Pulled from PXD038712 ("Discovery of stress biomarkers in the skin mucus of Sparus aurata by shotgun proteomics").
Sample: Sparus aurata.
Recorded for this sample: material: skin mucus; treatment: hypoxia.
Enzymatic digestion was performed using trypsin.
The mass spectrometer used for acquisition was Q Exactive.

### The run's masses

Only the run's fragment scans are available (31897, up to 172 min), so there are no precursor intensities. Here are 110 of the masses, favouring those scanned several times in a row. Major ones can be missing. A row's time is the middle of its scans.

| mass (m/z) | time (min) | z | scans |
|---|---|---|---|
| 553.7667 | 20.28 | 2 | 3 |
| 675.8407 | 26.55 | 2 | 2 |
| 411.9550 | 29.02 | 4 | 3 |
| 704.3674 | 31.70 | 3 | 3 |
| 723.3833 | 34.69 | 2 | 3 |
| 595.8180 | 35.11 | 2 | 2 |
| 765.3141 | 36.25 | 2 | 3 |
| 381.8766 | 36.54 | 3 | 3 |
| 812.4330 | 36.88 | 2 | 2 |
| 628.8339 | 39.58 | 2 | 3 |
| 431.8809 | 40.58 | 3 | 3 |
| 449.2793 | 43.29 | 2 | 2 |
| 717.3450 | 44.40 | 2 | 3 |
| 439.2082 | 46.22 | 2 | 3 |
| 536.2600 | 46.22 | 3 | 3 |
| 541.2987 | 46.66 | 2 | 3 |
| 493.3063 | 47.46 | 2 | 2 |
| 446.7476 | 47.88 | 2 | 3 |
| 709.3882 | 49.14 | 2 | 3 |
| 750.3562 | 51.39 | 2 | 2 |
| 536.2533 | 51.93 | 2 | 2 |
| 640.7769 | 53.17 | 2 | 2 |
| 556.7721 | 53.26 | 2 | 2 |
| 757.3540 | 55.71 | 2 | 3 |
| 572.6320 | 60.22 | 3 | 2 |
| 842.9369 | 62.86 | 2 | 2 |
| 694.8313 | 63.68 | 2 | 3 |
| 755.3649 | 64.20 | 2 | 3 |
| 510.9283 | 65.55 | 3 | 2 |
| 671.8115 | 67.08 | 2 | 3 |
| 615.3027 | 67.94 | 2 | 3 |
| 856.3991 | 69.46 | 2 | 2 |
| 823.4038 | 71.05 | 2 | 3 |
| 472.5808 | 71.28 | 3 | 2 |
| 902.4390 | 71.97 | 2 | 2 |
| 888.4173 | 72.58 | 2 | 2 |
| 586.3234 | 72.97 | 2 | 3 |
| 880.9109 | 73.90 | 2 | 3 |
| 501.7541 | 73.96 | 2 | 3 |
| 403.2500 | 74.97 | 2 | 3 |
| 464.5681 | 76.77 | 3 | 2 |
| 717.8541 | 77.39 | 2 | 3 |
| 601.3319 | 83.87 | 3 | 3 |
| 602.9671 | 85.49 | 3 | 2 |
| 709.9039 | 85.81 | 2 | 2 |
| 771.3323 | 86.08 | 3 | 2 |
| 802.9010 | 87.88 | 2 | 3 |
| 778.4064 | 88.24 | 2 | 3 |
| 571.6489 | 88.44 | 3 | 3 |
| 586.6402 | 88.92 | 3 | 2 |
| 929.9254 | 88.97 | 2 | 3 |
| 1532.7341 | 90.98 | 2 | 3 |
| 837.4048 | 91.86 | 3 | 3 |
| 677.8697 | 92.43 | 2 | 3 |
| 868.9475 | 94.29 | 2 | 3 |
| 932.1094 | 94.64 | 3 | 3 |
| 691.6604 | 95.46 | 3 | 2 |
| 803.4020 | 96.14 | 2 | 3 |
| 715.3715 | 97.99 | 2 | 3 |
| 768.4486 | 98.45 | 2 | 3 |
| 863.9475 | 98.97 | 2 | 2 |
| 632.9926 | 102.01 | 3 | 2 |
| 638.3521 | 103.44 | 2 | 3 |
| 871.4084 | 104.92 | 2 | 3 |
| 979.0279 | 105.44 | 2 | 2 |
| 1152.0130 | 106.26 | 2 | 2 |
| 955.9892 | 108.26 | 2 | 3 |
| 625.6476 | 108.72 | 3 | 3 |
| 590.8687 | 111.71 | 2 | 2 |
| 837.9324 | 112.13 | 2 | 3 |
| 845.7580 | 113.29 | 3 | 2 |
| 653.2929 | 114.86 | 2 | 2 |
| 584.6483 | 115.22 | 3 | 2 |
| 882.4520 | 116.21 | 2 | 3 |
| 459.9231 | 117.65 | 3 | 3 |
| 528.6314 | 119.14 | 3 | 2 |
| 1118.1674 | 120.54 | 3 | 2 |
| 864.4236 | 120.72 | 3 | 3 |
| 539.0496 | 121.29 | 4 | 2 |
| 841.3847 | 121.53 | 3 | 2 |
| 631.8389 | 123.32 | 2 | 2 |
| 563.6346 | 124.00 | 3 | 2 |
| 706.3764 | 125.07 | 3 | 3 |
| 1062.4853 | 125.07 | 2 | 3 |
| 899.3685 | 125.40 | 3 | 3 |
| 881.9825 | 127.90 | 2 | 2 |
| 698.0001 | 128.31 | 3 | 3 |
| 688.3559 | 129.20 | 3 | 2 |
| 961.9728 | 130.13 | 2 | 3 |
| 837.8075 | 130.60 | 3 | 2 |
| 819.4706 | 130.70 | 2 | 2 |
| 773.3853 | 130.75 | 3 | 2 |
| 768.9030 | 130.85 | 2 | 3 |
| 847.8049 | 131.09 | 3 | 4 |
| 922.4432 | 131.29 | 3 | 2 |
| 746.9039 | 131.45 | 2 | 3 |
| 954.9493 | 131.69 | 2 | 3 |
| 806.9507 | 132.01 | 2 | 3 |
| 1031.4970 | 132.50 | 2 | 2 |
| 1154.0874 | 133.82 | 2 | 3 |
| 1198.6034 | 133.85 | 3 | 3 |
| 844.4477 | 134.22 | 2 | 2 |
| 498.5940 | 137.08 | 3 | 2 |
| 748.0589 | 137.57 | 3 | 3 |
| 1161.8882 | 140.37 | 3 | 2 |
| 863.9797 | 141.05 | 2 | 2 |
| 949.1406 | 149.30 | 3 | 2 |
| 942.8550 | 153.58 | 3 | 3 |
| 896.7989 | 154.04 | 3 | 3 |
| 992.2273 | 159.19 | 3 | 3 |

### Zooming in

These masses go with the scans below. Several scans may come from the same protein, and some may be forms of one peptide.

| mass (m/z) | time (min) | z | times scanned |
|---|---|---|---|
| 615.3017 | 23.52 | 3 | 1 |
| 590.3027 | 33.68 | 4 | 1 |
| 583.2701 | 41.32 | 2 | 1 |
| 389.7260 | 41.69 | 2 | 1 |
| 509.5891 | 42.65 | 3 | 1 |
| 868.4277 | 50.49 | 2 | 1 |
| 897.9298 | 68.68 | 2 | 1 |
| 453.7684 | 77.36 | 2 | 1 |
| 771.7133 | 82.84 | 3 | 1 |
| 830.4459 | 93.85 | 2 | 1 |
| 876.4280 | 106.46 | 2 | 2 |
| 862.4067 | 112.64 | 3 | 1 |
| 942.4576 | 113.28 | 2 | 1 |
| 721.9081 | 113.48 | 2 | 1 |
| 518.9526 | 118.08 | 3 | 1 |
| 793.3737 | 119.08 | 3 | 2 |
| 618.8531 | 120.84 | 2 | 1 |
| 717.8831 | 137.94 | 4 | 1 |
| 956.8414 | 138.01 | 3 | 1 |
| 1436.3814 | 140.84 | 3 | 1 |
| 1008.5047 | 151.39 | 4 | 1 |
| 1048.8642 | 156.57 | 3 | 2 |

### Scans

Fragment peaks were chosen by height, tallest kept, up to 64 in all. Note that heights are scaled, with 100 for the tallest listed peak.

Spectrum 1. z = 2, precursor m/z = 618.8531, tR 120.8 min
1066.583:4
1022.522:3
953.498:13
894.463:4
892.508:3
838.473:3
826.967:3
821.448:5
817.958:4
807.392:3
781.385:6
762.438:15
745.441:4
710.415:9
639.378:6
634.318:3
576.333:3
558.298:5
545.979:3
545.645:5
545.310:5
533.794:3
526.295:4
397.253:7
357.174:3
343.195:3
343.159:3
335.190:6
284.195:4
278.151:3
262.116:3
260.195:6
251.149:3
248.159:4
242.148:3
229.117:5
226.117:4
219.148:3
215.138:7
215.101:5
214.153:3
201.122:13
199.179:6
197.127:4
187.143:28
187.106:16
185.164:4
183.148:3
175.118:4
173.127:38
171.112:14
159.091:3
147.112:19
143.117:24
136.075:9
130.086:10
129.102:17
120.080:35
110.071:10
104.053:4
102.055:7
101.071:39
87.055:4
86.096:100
Possible identities:
  GLLDQALEHLK [0.99]
What each peak is:
86.096 → imm(L/I)
101.071 → imm(Q)
143.117 → a2
147.112 → y1
129.102 → y1-18
171.112 → b2
953.498 → y8
110.071 → imm(H)
130.086 → y1-17
710.415 → y6
102.055 → imm(E)
397.253 → y3
639.378 → y5
260.195 → y2
821.448 → y7-17
526.295 → y4
1066.583 → y9
284.195 → b3
838.473 → y7
533.794 → y9(2+)
357.174 → int LDQ

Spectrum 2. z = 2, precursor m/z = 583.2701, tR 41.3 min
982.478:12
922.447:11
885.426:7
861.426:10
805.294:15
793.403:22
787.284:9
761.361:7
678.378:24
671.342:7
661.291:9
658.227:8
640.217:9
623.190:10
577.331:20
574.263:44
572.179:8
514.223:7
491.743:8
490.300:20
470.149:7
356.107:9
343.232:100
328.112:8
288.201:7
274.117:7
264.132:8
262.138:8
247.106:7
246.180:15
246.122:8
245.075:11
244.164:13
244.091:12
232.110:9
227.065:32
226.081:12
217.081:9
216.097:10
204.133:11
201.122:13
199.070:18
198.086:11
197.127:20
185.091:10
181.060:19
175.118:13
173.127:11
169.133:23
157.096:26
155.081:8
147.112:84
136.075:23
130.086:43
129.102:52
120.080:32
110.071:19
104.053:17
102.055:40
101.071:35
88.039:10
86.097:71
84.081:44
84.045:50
Possible identities:
  QDEDTSFPVK [0.99]
What each peak is:
343.232 → y3
147.112 → y1
129.102 → y1-18
84.045 → imm(E-18)
574.263 → precursor-18(2+)
84.081 → imm(K-17)
130.086 → y1-17
102.055 → imm(E)
101.071 → a1
120.080 → imm(F)
227.065 → b2-17
678.378 → y6
169.133 → int PV-28
793.403 → y7
197.127 → int PV
490.300 → y4
577.331 → y5
199.070 → int DT-18
805.294 → b7-18
246.180 → y2
226.081 → b2-18
244.091 → b2
922.447 → y8
245.075 → int DE
216.097 → a2
88.039 → imm(D)
356.107 → b3-17
217.081 → int DT
658.227 → b6-18
572.179 → b5-17
470.149 → b4-18

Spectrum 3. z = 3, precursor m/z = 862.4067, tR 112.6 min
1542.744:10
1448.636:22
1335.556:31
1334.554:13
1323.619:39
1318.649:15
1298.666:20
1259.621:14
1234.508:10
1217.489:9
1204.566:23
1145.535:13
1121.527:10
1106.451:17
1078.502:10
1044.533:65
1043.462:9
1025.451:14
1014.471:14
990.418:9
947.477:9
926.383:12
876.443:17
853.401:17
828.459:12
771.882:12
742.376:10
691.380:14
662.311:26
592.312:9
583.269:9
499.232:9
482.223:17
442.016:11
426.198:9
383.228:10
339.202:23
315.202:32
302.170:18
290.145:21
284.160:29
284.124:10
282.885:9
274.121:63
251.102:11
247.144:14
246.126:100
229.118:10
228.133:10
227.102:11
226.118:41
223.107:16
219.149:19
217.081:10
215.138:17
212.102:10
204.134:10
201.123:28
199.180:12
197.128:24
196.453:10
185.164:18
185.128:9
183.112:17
Possible identities:
  DPAAADNTSTVPQLC[+57.0215]PATLSVADDR [0.90]
What each peak is:
1044.533 → y10
284.160 → int TLS-18
662.311 → y6
1204.566 → y11
339.202 → int PQL
290.145 → y2
302.170 → int TLS
876.443 → y8
1025.451 → b11-18
926.383 → b10-18
771.882 → y14(2+)
1542.744 → y14
284.124 → b3
383.228 → int PATL
947.477 → y9
1043.462 → b11
499.232 → int PQLC[+57.0215]
426.198 → b5

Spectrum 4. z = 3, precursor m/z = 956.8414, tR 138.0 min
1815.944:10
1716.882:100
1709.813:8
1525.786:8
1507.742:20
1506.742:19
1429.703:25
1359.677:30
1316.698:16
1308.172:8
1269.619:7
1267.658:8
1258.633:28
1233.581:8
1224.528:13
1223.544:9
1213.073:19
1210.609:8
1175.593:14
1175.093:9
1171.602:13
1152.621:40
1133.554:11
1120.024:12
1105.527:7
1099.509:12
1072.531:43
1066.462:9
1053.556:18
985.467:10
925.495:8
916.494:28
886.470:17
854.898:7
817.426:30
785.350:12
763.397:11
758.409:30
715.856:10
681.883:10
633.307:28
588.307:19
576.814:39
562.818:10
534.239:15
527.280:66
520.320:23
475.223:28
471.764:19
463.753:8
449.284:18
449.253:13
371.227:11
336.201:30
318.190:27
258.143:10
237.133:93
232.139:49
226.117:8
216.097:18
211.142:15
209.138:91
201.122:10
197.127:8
Possible identities:
  HVVLAPNGHQVPLFTSVDAQGLLGADGR [0.99]
What each peak is:
1716.882 → y17
237.133 → b2
209.138 → a2
527.280 → b10(2+)
232.139 → y2
1072.531 → y11
1152.621 → b11
576.814 → b11(2+)
336.201 → b3
758.409 → y8
1359.677 → y14
475.223 → y5
633.307 → int PNGHQV
1258.633 → y13
318.190 → b3-18
520.320 → b5
1507.742 → y15+i
1506.742 → y15
588.307 → y6
449.284 → b4
1053.556 → b10
886.470 → y9
1316.698 → y26(2+)
534.239 → int PNGHQ
211.142 → int PL
1175.593 → y23(2+)+i
1171.602 → y12
681.883 → b13(2+)
1815.944 → y18
1175.093 → y23(2+)
1210.609 → y24(2+)
925.495 → b9
197.127 → int VP
1308.172 → y26-17(2+)

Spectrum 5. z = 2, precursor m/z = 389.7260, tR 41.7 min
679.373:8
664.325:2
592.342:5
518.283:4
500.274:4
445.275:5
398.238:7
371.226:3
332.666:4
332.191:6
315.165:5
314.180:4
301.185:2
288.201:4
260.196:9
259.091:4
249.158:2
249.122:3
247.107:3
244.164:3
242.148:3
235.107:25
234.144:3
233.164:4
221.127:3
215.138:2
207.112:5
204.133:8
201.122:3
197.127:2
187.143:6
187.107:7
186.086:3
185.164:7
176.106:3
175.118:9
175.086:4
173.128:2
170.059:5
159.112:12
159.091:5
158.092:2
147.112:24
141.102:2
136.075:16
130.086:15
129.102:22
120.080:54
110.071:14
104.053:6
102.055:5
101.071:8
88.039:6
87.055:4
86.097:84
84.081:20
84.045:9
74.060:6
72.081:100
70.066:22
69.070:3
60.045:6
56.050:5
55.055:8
Possible identities:
  VSFLQGK [0.99]
What each peak is:
72.081 → imm(V)
86.097 → imm(L/I)
120.080 → imm(F)
235.107 → int SF
147.112 → y1
129.102 → y1-18
84.081 → imm(K-17)
130.086 → y1-17
159.112 → a2
84.045 → imm(Q-17)
679.373 → y6
101.071 → imm(Q)
204.133 → y2
187.107 → b2
332.191 → y3
60.045 → imm(S)
315.165 → y3-17
445.275 → y4
592.342 → y5
207.112 → int SF-28
314.180 → y3-18
242.148 → int LQ
186.086 → int QG
158.092 → int QG-28

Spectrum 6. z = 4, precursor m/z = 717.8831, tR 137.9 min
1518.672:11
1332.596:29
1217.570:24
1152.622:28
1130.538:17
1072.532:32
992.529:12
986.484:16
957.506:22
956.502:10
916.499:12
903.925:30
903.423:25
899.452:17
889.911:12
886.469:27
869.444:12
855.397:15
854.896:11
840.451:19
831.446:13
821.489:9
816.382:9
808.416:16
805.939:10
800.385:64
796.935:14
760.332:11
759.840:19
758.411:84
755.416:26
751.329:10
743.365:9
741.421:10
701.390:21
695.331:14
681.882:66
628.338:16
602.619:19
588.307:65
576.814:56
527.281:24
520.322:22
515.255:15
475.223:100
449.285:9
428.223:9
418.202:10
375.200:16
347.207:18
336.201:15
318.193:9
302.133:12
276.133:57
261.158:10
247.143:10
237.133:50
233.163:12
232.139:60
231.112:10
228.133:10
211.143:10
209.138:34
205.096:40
The same neutral mass as scan 4, at another charge and at about the same time. Shared peaks include that scan's b11(2+), b13(2+), y2, y5, y6, y8, y9 and y11.
Possible identities:
  HVVLAPNGHQVPLFTSVDAQGLLGADGR [0.99]
What each peak is:
475.223 → y5
758.411 → y8
681.882 → b13(2+)
588.307 → y6
232.139 → y2
576.814 → b11(2+)
237.133 → b2
209.138 → a2
1072.532 → y11
1152.622 → b11
886.469 → y9
755.416 → b14(2+)
527.281 → b10(2+)
957.506 → y10
520.322 → b5
701.390 → y7
840.451 → b16-18(2+)
336.201 → b3
796.935 → b15-18(2+)
302.133 → int SVD
869.444 → y9-17
233.163 → int LF-28
805.939 → b15(2+)
956.502 → b18(2+)
228.133 → int QV
211.143 → int PL
261.158 → int LF
418.202 → y4
449.285 → b4
318.193 → b3-18
Probable second peptide in the scan: FGAVFLWDSGSSVGDLSGHSK (3+), giving b2 205.096, b3 276.133, b4 375.200, y4 428.223, y5 515.255, y6 628.338, y7 743.365, y8 800.385, y9 899.452, y10 986.484, y12 1130.538, y13 1217.570, y14 1332.596, y15 1518.672

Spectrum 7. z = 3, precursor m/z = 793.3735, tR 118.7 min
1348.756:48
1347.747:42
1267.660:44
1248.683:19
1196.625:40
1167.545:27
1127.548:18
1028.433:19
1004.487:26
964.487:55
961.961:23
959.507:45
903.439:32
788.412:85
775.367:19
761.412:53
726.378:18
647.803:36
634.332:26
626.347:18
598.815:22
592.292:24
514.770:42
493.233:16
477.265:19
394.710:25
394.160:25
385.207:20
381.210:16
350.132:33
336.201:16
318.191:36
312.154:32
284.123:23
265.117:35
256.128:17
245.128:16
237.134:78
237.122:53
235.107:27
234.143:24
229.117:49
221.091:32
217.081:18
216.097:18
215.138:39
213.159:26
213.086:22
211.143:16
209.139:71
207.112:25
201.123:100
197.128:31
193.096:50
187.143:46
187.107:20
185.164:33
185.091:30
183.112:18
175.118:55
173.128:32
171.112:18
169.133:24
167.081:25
Possible identities:
  TYEVAISDNFAYTDPVDGSVSK [0.90]
What each peak is:
788.412 → y8
237.122 → a2
265.117 → b2
903.439 → y9
1167.545 → y11
1004.487 → y10
394.160 → b3
394.710 → y8(2+)
234.143 → y2
592.292 → y6
477.265 → y5
493.233 → b4

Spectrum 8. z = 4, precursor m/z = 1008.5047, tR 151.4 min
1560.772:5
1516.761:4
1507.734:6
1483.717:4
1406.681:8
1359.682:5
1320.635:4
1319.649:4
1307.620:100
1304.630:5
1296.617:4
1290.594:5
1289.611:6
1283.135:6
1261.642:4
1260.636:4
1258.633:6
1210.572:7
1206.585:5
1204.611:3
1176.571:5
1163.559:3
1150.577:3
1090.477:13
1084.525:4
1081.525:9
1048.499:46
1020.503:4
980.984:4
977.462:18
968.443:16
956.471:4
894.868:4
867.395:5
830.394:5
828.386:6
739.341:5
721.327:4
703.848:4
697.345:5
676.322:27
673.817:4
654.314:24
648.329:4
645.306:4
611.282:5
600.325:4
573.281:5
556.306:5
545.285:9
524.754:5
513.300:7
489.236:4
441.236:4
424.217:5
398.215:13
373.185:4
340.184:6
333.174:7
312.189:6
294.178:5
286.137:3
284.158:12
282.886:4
Possible identities:
  LHFFMPGFAPLTSRGSQQYRSLTVPELTQQMFDAK via the M+2 peak [0.55]
  LHFFMPGFAPLTSRGSQ[+0.9840]QYRSLTVPELTQQMFDAK via the M+1 peak [0.20]
  LHFFMPGFAPLTSRGSQQ[+0.9840]YRSLTVPELTQQMFDAK via the M+1 peak [0.20]
The 1 Da shift has two readings: isotope or deamidation.
What each peak is (first sequence):
1307.620 → y11
1048.499 → b9
676.322 → b5
654.314 → y11(2+)
977.462 → b8
968.443 → y8
398.215 → b3
545.285 → b4
1081.525 → y9
1406.681 → y12
333.174 → y3
1210.572 → y10
1507.734 → y13
340.184 → int PEL
1283.135 → y22-18(2+)
1258.633 → b11
312.189 → int PLT
1289.611 → y11-18
524.754 → b9(2+)
830.394 → b7
1290.594 → y11-17
573.281 → b10(2+)
739.341 → y6
294.178 → int PLT-18
1176.571 → y20-18(2+)
611.282 → y5
867.395 → y7
1359.682 → b12
697.345 → int PELTQQ
373.185 → int PGFA
1261.642 → b22(2+)
721.327 → y6-18
645.306 → y11-18(2+)
648.329 → a5
489.236 → b8(2+)
703.848 → y12(2+)
1020.503 → a9

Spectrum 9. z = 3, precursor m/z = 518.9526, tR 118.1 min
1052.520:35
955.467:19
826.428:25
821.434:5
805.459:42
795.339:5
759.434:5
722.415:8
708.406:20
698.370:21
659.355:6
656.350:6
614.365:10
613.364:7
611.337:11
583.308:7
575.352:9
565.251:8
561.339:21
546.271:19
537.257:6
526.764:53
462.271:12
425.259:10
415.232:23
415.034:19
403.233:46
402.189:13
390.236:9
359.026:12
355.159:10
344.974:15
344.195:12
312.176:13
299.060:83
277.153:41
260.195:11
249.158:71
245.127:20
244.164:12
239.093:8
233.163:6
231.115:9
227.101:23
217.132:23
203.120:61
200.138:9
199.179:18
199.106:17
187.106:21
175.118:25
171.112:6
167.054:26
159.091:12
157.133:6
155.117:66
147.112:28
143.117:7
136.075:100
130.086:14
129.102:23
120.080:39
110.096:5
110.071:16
Possible identities:
  LYLLPEQSWIHR [0.99]
What each peak is:
136.075 → imm(Y)
249.158 → a2
526.764 → y8(2+)
277.153 → b2
1052.520 → y8
826.428 → y6
175.118 → y1
698.370 → y5
955.467 → y7
110.071 → imm(H)
312.176 → y2
159.091 → imm(W)
611.337 → y4
355.159 → int PEQ
425.259 → y3
390.236 → b3
583.308 → y9(2+)

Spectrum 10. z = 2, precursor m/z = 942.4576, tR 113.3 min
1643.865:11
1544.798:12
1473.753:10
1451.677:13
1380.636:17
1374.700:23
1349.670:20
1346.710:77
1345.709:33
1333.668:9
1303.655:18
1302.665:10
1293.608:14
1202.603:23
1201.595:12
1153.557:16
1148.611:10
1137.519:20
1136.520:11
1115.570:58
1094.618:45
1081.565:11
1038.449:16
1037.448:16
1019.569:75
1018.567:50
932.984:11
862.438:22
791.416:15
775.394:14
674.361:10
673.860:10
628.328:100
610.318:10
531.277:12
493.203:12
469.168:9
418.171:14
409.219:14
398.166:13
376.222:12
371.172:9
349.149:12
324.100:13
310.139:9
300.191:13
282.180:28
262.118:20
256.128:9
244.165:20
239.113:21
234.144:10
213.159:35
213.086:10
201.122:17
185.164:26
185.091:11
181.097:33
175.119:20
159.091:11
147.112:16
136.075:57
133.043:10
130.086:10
Possible identities:
  FNSSVFSPGVSFPPAESK [0.90]
What each peak is:
628.328 → y6
1115.570 → y11
1202.603 → y12
1349.670 → y13
262.118 → b2
147.112 → y1
418.171 → b4-18
775.394 → y7
531.277 → y5
349.149 → b3
610.318 → y6-18
234.144 → y2
130.086 → y1-17
Probable second peptide in the scan: LSVMASGVVSTIQDHYSS (2+), giving b2 201.122, b3 300.191, y4 493.203, y9 1037.448, y10 1136.520

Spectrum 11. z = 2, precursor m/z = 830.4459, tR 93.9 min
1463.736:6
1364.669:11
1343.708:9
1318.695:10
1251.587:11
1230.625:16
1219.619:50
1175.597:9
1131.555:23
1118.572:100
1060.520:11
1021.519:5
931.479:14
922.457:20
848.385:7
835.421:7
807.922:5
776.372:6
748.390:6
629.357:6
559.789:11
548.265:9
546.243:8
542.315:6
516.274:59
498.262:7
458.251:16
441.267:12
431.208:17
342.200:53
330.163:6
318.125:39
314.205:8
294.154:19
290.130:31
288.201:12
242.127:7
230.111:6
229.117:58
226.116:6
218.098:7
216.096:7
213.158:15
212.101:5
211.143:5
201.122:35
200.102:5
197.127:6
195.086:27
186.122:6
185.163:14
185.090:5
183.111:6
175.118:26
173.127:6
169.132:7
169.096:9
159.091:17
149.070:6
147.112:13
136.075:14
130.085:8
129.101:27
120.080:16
Possible identities:
  DLLVTPVSSATQSVSR [0.99]
What each peak is:
1118.572 → y11
229.117 → b2
342.200 → b3
1219.619 → y12
201.122 → a2
175.118 → y1
922.457 → y9
213.158 → int LV
185.163 → int LV-28
441.267 → b4
559.789 → y11(2+)
1318.695 → y13
314.205 → a3
169.132 → int PV-28
216.096 → int QS
835.421 → y8
542.315 → b5
230.111 → int TQ
748.390 → y7
197.127 → int PV
212.101 → int TQ-18
1021.519 → y10

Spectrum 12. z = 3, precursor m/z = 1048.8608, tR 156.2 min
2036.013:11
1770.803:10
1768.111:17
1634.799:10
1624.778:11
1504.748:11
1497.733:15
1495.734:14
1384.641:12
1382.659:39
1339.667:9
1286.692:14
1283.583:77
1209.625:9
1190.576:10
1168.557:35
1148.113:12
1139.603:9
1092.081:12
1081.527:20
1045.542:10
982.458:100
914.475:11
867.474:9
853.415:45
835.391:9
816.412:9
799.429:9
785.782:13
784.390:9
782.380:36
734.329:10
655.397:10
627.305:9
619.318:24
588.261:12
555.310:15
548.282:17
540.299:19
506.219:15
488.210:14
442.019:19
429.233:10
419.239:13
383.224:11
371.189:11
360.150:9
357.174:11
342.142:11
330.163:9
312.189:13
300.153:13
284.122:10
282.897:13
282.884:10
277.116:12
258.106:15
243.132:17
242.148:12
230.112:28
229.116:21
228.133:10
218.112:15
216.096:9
Possible identities:
  QTFEVETFKPLTVEIVDSVEAYAEMLR [0.99]
What each peak is:
1283.583 → y11
853.415 → y7
1382.659 → y12
782.380 → y6
1168.557 → y10
230.112 → b2
619.318 → y5
229.116 → int EV
1081.527 → y9
540.299 → int PLTVE
243.132 → int EI
548.282 → y4
506.219 → b4
488.210 → b4-18
1495.734 → y13
300.153 → int VEA
419.239 → y3
312.189 → int PLT
588.261 → b5-17
277.116 → int FE
1624.778 → y14
734.329 → b6
816.412 → b14-18(2+)
330.163 → int VET
360.150 → b3-17

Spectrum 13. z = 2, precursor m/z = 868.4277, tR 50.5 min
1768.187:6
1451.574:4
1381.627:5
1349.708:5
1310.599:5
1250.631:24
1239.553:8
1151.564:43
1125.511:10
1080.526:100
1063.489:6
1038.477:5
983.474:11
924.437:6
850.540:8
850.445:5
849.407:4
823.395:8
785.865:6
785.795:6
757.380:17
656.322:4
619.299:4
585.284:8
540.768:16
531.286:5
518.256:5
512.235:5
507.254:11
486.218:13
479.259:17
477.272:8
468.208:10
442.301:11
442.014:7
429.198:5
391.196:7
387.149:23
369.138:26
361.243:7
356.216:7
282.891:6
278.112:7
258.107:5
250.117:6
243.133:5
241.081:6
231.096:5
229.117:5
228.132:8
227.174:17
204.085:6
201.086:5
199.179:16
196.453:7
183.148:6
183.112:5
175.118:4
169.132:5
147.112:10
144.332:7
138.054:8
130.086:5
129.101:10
Possible identities:
  EEQVVAPPEPESAPTR [0.99]
What each peak is:
1080.526 → y10
1151.564 → y11
369.138 → b3-18
1250.631 → y12
387.149 → b3
757.380 → y7
540.768 → y10(2+)
486.218 → b4
983.474 → y9
468.208 → b4-18
228.132 → int QV
585.284 → b5
241.081 → b2-18
258.107 → int EQ
531.286 → y5
231.096 → a2
1349.708 → y13
656.322 → b6
175.118 → y1

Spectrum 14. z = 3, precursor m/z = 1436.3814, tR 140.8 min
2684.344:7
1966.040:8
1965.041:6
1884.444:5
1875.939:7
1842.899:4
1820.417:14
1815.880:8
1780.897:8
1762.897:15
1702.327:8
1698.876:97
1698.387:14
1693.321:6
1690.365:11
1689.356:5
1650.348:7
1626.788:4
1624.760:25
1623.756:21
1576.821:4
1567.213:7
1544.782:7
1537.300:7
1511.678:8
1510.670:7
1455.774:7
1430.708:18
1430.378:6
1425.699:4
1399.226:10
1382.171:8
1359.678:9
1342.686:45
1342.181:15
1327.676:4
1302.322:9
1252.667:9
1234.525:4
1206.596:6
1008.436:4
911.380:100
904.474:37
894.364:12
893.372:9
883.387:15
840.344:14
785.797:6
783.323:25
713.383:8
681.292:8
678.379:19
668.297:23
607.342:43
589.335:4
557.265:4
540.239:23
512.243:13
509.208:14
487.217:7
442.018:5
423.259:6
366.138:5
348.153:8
Possible identities: none found

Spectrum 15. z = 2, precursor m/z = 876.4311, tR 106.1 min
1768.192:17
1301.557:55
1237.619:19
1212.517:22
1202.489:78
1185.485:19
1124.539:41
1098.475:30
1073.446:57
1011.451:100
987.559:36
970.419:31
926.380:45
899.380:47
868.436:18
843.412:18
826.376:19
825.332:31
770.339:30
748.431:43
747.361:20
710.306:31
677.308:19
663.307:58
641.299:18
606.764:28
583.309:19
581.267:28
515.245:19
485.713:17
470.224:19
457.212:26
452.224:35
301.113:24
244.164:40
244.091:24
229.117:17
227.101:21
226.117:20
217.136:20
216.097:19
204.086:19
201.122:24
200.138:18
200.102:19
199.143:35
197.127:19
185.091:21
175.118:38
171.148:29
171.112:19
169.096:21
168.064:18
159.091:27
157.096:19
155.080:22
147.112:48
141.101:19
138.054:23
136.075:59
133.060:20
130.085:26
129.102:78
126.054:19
Possible identities:
  ITNGELLGQYMQDAAK [0.90]
What each peak is:
1011.451 → y9
129.102 → y1-18
136.075 → imm(Y)
663.307 → y6
147.112 → y1
1124.539 → y10
130.085 → y1-17
201.122 → y2-17
301.113 → int NGE
1237.619 → y11
826.376 → y7
515.245 → b5
197.127 → b2-18
200.138 → y2-18
Probable second peptide in the scan: ARDNPSEEAQNLVEFTDEEGYGR (3+), giving y1 175.118, y4 452.224, b4 457.212, y5 581.267, b6 641.299, y6 710.306, b7 770.339, y7 825.332, b8 899.380, y8 926.380, b9 970.419, y9 1073.446, b10 1098.475, y10 1202.489, b11 1212.517, y11 1301.557

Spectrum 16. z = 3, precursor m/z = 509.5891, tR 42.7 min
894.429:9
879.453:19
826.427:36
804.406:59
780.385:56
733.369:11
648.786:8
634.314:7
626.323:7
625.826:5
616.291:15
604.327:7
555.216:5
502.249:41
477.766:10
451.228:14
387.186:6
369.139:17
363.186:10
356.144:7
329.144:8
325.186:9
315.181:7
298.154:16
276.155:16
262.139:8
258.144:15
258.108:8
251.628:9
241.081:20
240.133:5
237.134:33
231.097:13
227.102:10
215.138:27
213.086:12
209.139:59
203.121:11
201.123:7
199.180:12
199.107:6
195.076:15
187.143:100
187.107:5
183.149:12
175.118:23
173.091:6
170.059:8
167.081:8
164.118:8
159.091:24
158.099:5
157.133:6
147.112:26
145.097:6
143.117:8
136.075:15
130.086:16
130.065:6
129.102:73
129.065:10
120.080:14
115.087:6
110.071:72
Possible identities:
  EEQWKPINPEEK [0.99]
What each peak is:
129.102 → y1-18
502.249 → y4
826.427 → y7
147.112 → y1
159.091 → imm(W)
241.081 → b2-18
369.139 → b3-18
130.086 → y1-17
276.155 → y2
616.291 → y5
258.144 → y2-18
231.097 → a2
477.766 → y8(2+)
251.628 → y4(2+)
325.186 → int PIN
894.429 → b7-17
626.323 → y10-17(2+)
356.144 → int PEE
387.186 → y3-18
625.826 → y10-18(2+)
555.216 → b4-18

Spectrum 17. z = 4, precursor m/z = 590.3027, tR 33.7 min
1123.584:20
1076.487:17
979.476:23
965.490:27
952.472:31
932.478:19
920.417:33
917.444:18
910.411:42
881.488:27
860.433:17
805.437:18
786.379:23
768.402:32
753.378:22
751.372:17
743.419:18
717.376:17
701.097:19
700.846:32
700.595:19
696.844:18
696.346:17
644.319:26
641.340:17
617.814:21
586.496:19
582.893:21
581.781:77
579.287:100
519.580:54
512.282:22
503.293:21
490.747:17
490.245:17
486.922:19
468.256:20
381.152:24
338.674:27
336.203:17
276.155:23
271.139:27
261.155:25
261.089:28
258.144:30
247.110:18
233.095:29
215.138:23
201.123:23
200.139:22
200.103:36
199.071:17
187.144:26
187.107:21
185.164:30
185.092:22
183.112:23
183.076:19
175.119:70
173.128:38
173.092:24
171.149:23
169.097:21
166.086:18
Possible identities:
  VVHDQPASTTAQNQLQQHVEK [0.90]
What each peak is:
579.287 → b5
768.402 → y6
258.144 → y2-18
881.488 → y7
338.674 → b6(2+)
381.152 → int HDQ
276.155 → y2
171.149 → a2
512.282 → y4
617.814 → y10-17(2+)
1123.584 → y9
917.444 → b9-18
336.203 → b3
751.372 → y6-17

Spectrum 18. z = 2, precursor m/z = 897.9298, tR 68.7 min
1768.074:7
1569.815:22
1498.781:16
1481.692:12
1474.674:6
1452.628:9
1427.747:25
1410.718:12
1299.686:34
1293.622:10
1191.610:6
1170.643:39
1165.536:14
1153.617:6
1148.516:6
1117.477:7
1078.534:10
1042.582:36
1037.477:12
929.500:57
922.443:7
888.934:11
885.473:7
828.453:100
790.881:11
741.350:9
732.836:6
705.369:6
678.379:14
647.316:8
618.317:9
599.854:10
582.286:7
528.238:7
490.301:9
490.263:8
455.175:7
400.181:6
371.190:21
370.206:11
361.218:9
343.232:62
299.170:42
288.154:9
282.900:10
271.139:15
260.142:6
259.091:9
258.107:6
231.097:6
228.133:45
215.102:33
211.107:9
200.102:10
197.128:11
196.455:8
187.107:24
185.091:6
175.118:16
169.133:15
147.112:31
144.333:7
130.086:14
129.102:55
Against scan 2, the neutral mass is about 629.32 Da heavier. Shared peaks include scan 2's y1, y3, y4, y6 and y8.
Possible identities:
  DVVGMKQDEDTSFPVK [0.99]
What each peak is:
343.232 → y3
129.102 → y1-18
215.102 → b2
147.112 → y1
187.107 → a2
371.190 → b4
130.086 → y1-17
678.379 → y6
1165.536 → y10
1037.477 → y9
1481.692 → y13
790.881 → y14(2+)
888.934 → precursor-18(2+)
1293.622 → y11
490.301 → y4
741.350 → y13(2+)
1452.628 → b13
647.316 → y11(2+)
1117.477 → b10
922.443 → y8
732.836 → y13-17(2+)
1148.516 → y10-17

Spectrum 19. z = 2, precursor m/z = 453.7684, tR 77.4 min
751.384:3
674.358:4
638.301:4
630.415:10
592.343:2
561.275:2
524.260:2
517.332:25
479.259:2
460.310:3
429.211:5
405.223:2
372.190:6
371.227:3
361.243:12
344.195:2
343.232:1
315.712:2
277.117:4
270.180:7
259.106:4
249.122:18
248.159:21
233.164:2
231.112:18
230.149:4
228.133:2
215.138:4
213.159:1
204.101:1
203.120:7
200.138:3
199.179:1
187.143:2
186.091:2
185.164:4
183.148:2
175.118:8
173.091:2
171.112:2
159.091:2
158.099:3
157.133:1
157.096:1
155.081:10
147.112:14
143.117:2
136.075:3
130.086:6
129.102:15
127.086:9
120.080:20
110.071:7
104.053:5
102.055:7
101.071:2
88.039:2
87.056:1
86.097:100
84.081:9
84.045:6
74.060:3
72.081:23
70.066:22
Possible identities:
  EFLGVITK [0.99]
What each peak is:
86.097 → imm(L/I)
517.332 → y5
72.081 → imm(V)
248.159 → y2
120.080 → imm(F)
249.122 → a2
129.102 → y1-18
147.112 → y1
361.243 → y3
630.415 → y6
84.081 → imm(K-17)
270.180 → int LGV
102.055 → a1
84.045 → imm(E-18)
372.190 → b3-18
130.086 → y1-17
429.211 → b4-18
259.106 → b2-18
215.138 → int IT
230.149 → y2-18
277.117 → b2
185.164 → int VI-28
371.227 → int GVIT
74.060 → imm(T)
460.310 → y4
315.712 → y6(2+)
171.112 → int LG
187.143 → int IT-28
143.117 → int LG-28
343.232 → y3-18
213.159 → int VI
157.096 → int GV

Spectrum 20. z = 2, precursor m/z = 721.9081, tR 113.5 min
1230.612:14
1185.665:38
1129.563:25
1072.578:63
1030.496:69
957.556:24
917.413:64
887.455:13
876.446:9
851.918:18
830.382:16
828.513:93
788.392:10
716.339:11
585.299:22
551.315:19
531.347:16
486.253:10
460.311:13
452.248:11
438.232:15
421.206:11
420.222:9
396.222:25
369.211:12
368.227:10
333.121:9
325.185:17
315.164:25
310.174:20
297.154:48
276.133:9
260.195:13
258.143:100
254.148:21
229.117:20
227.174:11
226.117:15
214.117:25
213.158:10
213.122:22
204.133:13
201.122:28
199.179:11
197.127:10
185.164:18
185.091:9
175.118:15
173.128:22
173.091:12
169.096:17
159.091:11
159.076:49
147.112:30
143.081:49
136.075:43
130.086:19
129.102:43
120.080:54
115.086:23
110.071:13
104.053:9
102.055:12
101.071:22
Possible identities:
  TGVLDEPSIATVLK [0.99]
What each peak is:
258.143 → b3
828.513 → y8
1072.578 → y10
159.076 → b2
129.102 → y1-18
1185.665 → y11
147.112 → y1
957.556 → y9
130.086 → y1-17
531.347 → y5
460.311 → y4
260.195 → y2
102.055 → imm(E)
369.211 → int PSIA
486.253 → b5

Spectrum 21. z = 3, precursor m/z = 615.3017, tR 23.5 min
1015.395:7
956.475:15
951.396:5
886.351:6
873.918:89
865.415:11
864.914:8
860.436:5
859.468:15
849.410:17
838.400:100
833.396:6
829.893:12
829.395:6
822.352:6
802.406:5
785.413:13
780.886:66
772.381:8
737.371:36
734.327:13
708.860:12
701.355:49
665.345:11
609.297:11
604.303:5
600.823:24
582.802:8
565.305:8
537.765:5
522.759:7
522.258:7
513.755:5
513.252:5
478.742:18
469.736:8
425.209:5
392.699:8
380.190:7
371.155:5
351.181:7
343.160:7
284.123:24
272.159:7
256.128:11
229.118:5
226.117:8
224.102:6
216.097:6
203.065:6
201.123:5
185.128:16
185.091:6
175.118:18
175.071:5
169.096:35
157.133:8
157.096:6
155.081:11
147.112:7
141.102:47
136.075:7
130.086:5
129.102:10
Possible identities:
  PADSGSEAGGRPATSTLNR [0.99]
What each peak is:
838.400 → y17(2+)
873.918 → y18(2+)
780.886 → y16(2+)
141.102 → a2
737.371 → y15(2+)
169.096 → b2
284.123 → b3
600.823 → y12(2+)
175.118 → y1
859.468 → y8
829.893 → y17-17(2+)
708.860 → y14(2+)
865.415 → y18-18(2+)+i
256.128 → a3
665.345 → y13(2+)
609.297 → precursor-18(3+)
565.305 → y11(2+)
864.914 → y18-18(2+)
772.381 → y16-17(2+)
343.160 → a4
203.065 → int DS
829.395 → y17-18(2+)
371.155 → b4
175.071 → int DS-28

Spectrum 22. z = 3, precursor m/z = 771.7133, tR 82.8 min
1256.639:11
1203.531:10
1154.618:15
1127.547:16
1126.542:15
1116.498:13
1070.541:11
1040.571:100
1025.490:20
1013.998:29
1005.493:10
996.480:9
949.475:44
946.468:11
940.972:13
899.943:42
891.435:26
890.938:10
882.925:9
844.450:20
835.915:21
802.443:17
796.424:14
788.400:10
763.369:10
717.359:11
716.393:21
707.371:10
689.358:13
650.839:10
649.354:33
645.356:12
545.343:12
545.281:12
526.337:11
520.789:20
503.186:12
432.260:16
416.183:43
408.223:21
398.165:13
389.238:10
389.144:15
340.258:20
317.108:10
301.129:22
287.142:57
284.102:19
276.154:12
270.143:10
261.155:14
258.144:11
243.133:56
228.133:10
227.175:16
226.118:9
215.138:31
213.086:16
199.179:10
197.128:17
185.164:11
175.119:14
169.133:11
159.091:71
Possible identities:
  [+42.0106]-MLEVQEERPAAAGTAATHFNK [0.99]
What each peak is:
287.142 → b2
949.475 → y18(2+)
416.183 → b3
899.943 → y17(2+)
1013.998 → y19(2+)
891.435 → y17-17(2+)
408.223 → y3
835.915 → y16(2+)
261.155 → y2
940.972 → y18-17(2+)
545.281 → y4
717.359 → y6
1070.541 → y20(2+)
946.468 → y9
1256.639 → y13
890.938 → y17-18(2+)
788.400 → y7
763.369 → b14(2+)
1005.493 → y19-17(2+)
Probable second peptide in the scan: SDWNPVQAEQQLK (2+), giving b3 389.144, b4 503.186, y5 645.356, y6 716.393, y7 844.450, y9 1040.571, y10 1154.618

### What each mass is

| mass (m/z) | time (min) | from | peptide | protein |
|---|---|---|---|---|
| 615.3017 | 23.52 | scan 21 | PADSGSEAGGRPATSTLNR | EIF4G1 |
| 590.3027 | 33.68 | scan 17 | VVHDQPASTTAQNQLQQHVEK | RBL1 |
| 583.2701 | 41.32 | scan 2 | QDEDTSFPVK | si:ch211-166a6.5 |
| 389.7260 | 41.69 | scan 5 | VSFLQGK | si:ch211-166a6.5 |
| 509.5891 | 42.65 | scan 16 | EEQWKPINPEEK | EIF4G1 |
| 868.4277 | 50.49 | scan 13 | EEQVVAPPEPESAPTR | EIF4G1 |
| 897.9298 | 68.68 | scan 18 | DVVGMKQDEDTSFPVK | si:ch211-166a6.5 |
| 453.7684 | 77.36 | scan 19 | EFLGVITK | si:ch211-166a6.5 |
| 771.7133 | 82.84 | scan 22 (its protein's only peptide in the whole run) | [+42.0106]-MLEVQEERPAAAGTAATHFNK | BCL9 (rests on one peptide) |
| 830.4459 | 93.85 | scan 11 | DLLVTPVSSATQSVSR | RBL1 |
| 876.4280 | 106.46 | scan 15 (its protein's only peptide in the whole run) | ITNGELLGQYMQDAAK | SH3GLB2 (rests on one peptide) |
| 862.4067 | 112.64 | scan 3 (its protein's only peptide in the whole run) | DPAAADNTSTVPQLC[+57.0215]PATLSVADDR | AGAP2 (rests on one peptide) |
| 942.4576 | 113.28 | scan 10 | FNSSVFSPGVSFPPAESK | si:ch211-166a6.5 |
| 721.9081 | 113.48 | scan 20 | TGVLDEPSIATVLK | a variant or close relative of oxsr1 |
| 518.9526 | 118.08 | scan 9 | LYLLPEQSWIHR | esyt3 |
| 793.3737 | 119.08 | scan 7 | TYEVAISDNFAYTDPVDGSVSK | efcab7 |
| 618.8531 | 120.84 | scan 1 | GLLDQALEHLK | si:ch211-166a6.5 |
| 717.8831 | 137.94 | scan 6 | HVVLAPNGHQVPLFTSVDAQGLLGADGR | si:ch211-166a6.5 |
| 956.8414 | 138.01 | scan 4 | HVVLAPNGHQVPLFTSVDAQGLLGADGR | si:ch211-166a6.5 |
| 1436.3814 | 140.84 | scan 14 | unknown | - |
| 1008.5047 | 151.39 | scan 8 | LHFFMPGFAPLTSRGSQQYRSLTVPELTQQMFDAK via the M+2 peak (uncertain) | Tubulin beta chain (A0A671YHJ9) |
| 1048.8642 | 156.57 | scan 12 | QTFEVETFKPLTVEIVDSVEAYAEMLR | efcab7 |

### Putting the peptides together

- Scans 1, 2, 4, 5, 6, 10, 18 and 19: 7 peptides of Clustered mitochondria protein homolog (si:ch211-166a6.5, A0A671VX12). These scans cover residues 26-41, 527-554, 690-707, 961-971, 998-1004 and 1157-1164 of its 1405 residues.
- Scans 7 and 12: 2 peptides of Phosphoglucomutase 1 (efcab7, A0A671W698). These scans cover residues 233-259 and 524-545 of its 621 residues.
- Scans 11 and 17: 2 peptides of Retinoblastoma-like protein 1 (RBL1, A0A671WH22). These scans cover residues 411-431 and 451-466 of its 1132 residues.
- Scans 13, 16 and 21: 3 peptides of Eukaryotic translation initiation factor 4 gamma 1 (EIF4G1, A0A671XZG8). These scans cover residues 655-670, 721-732 and 1236-1254 of its 1745 residues.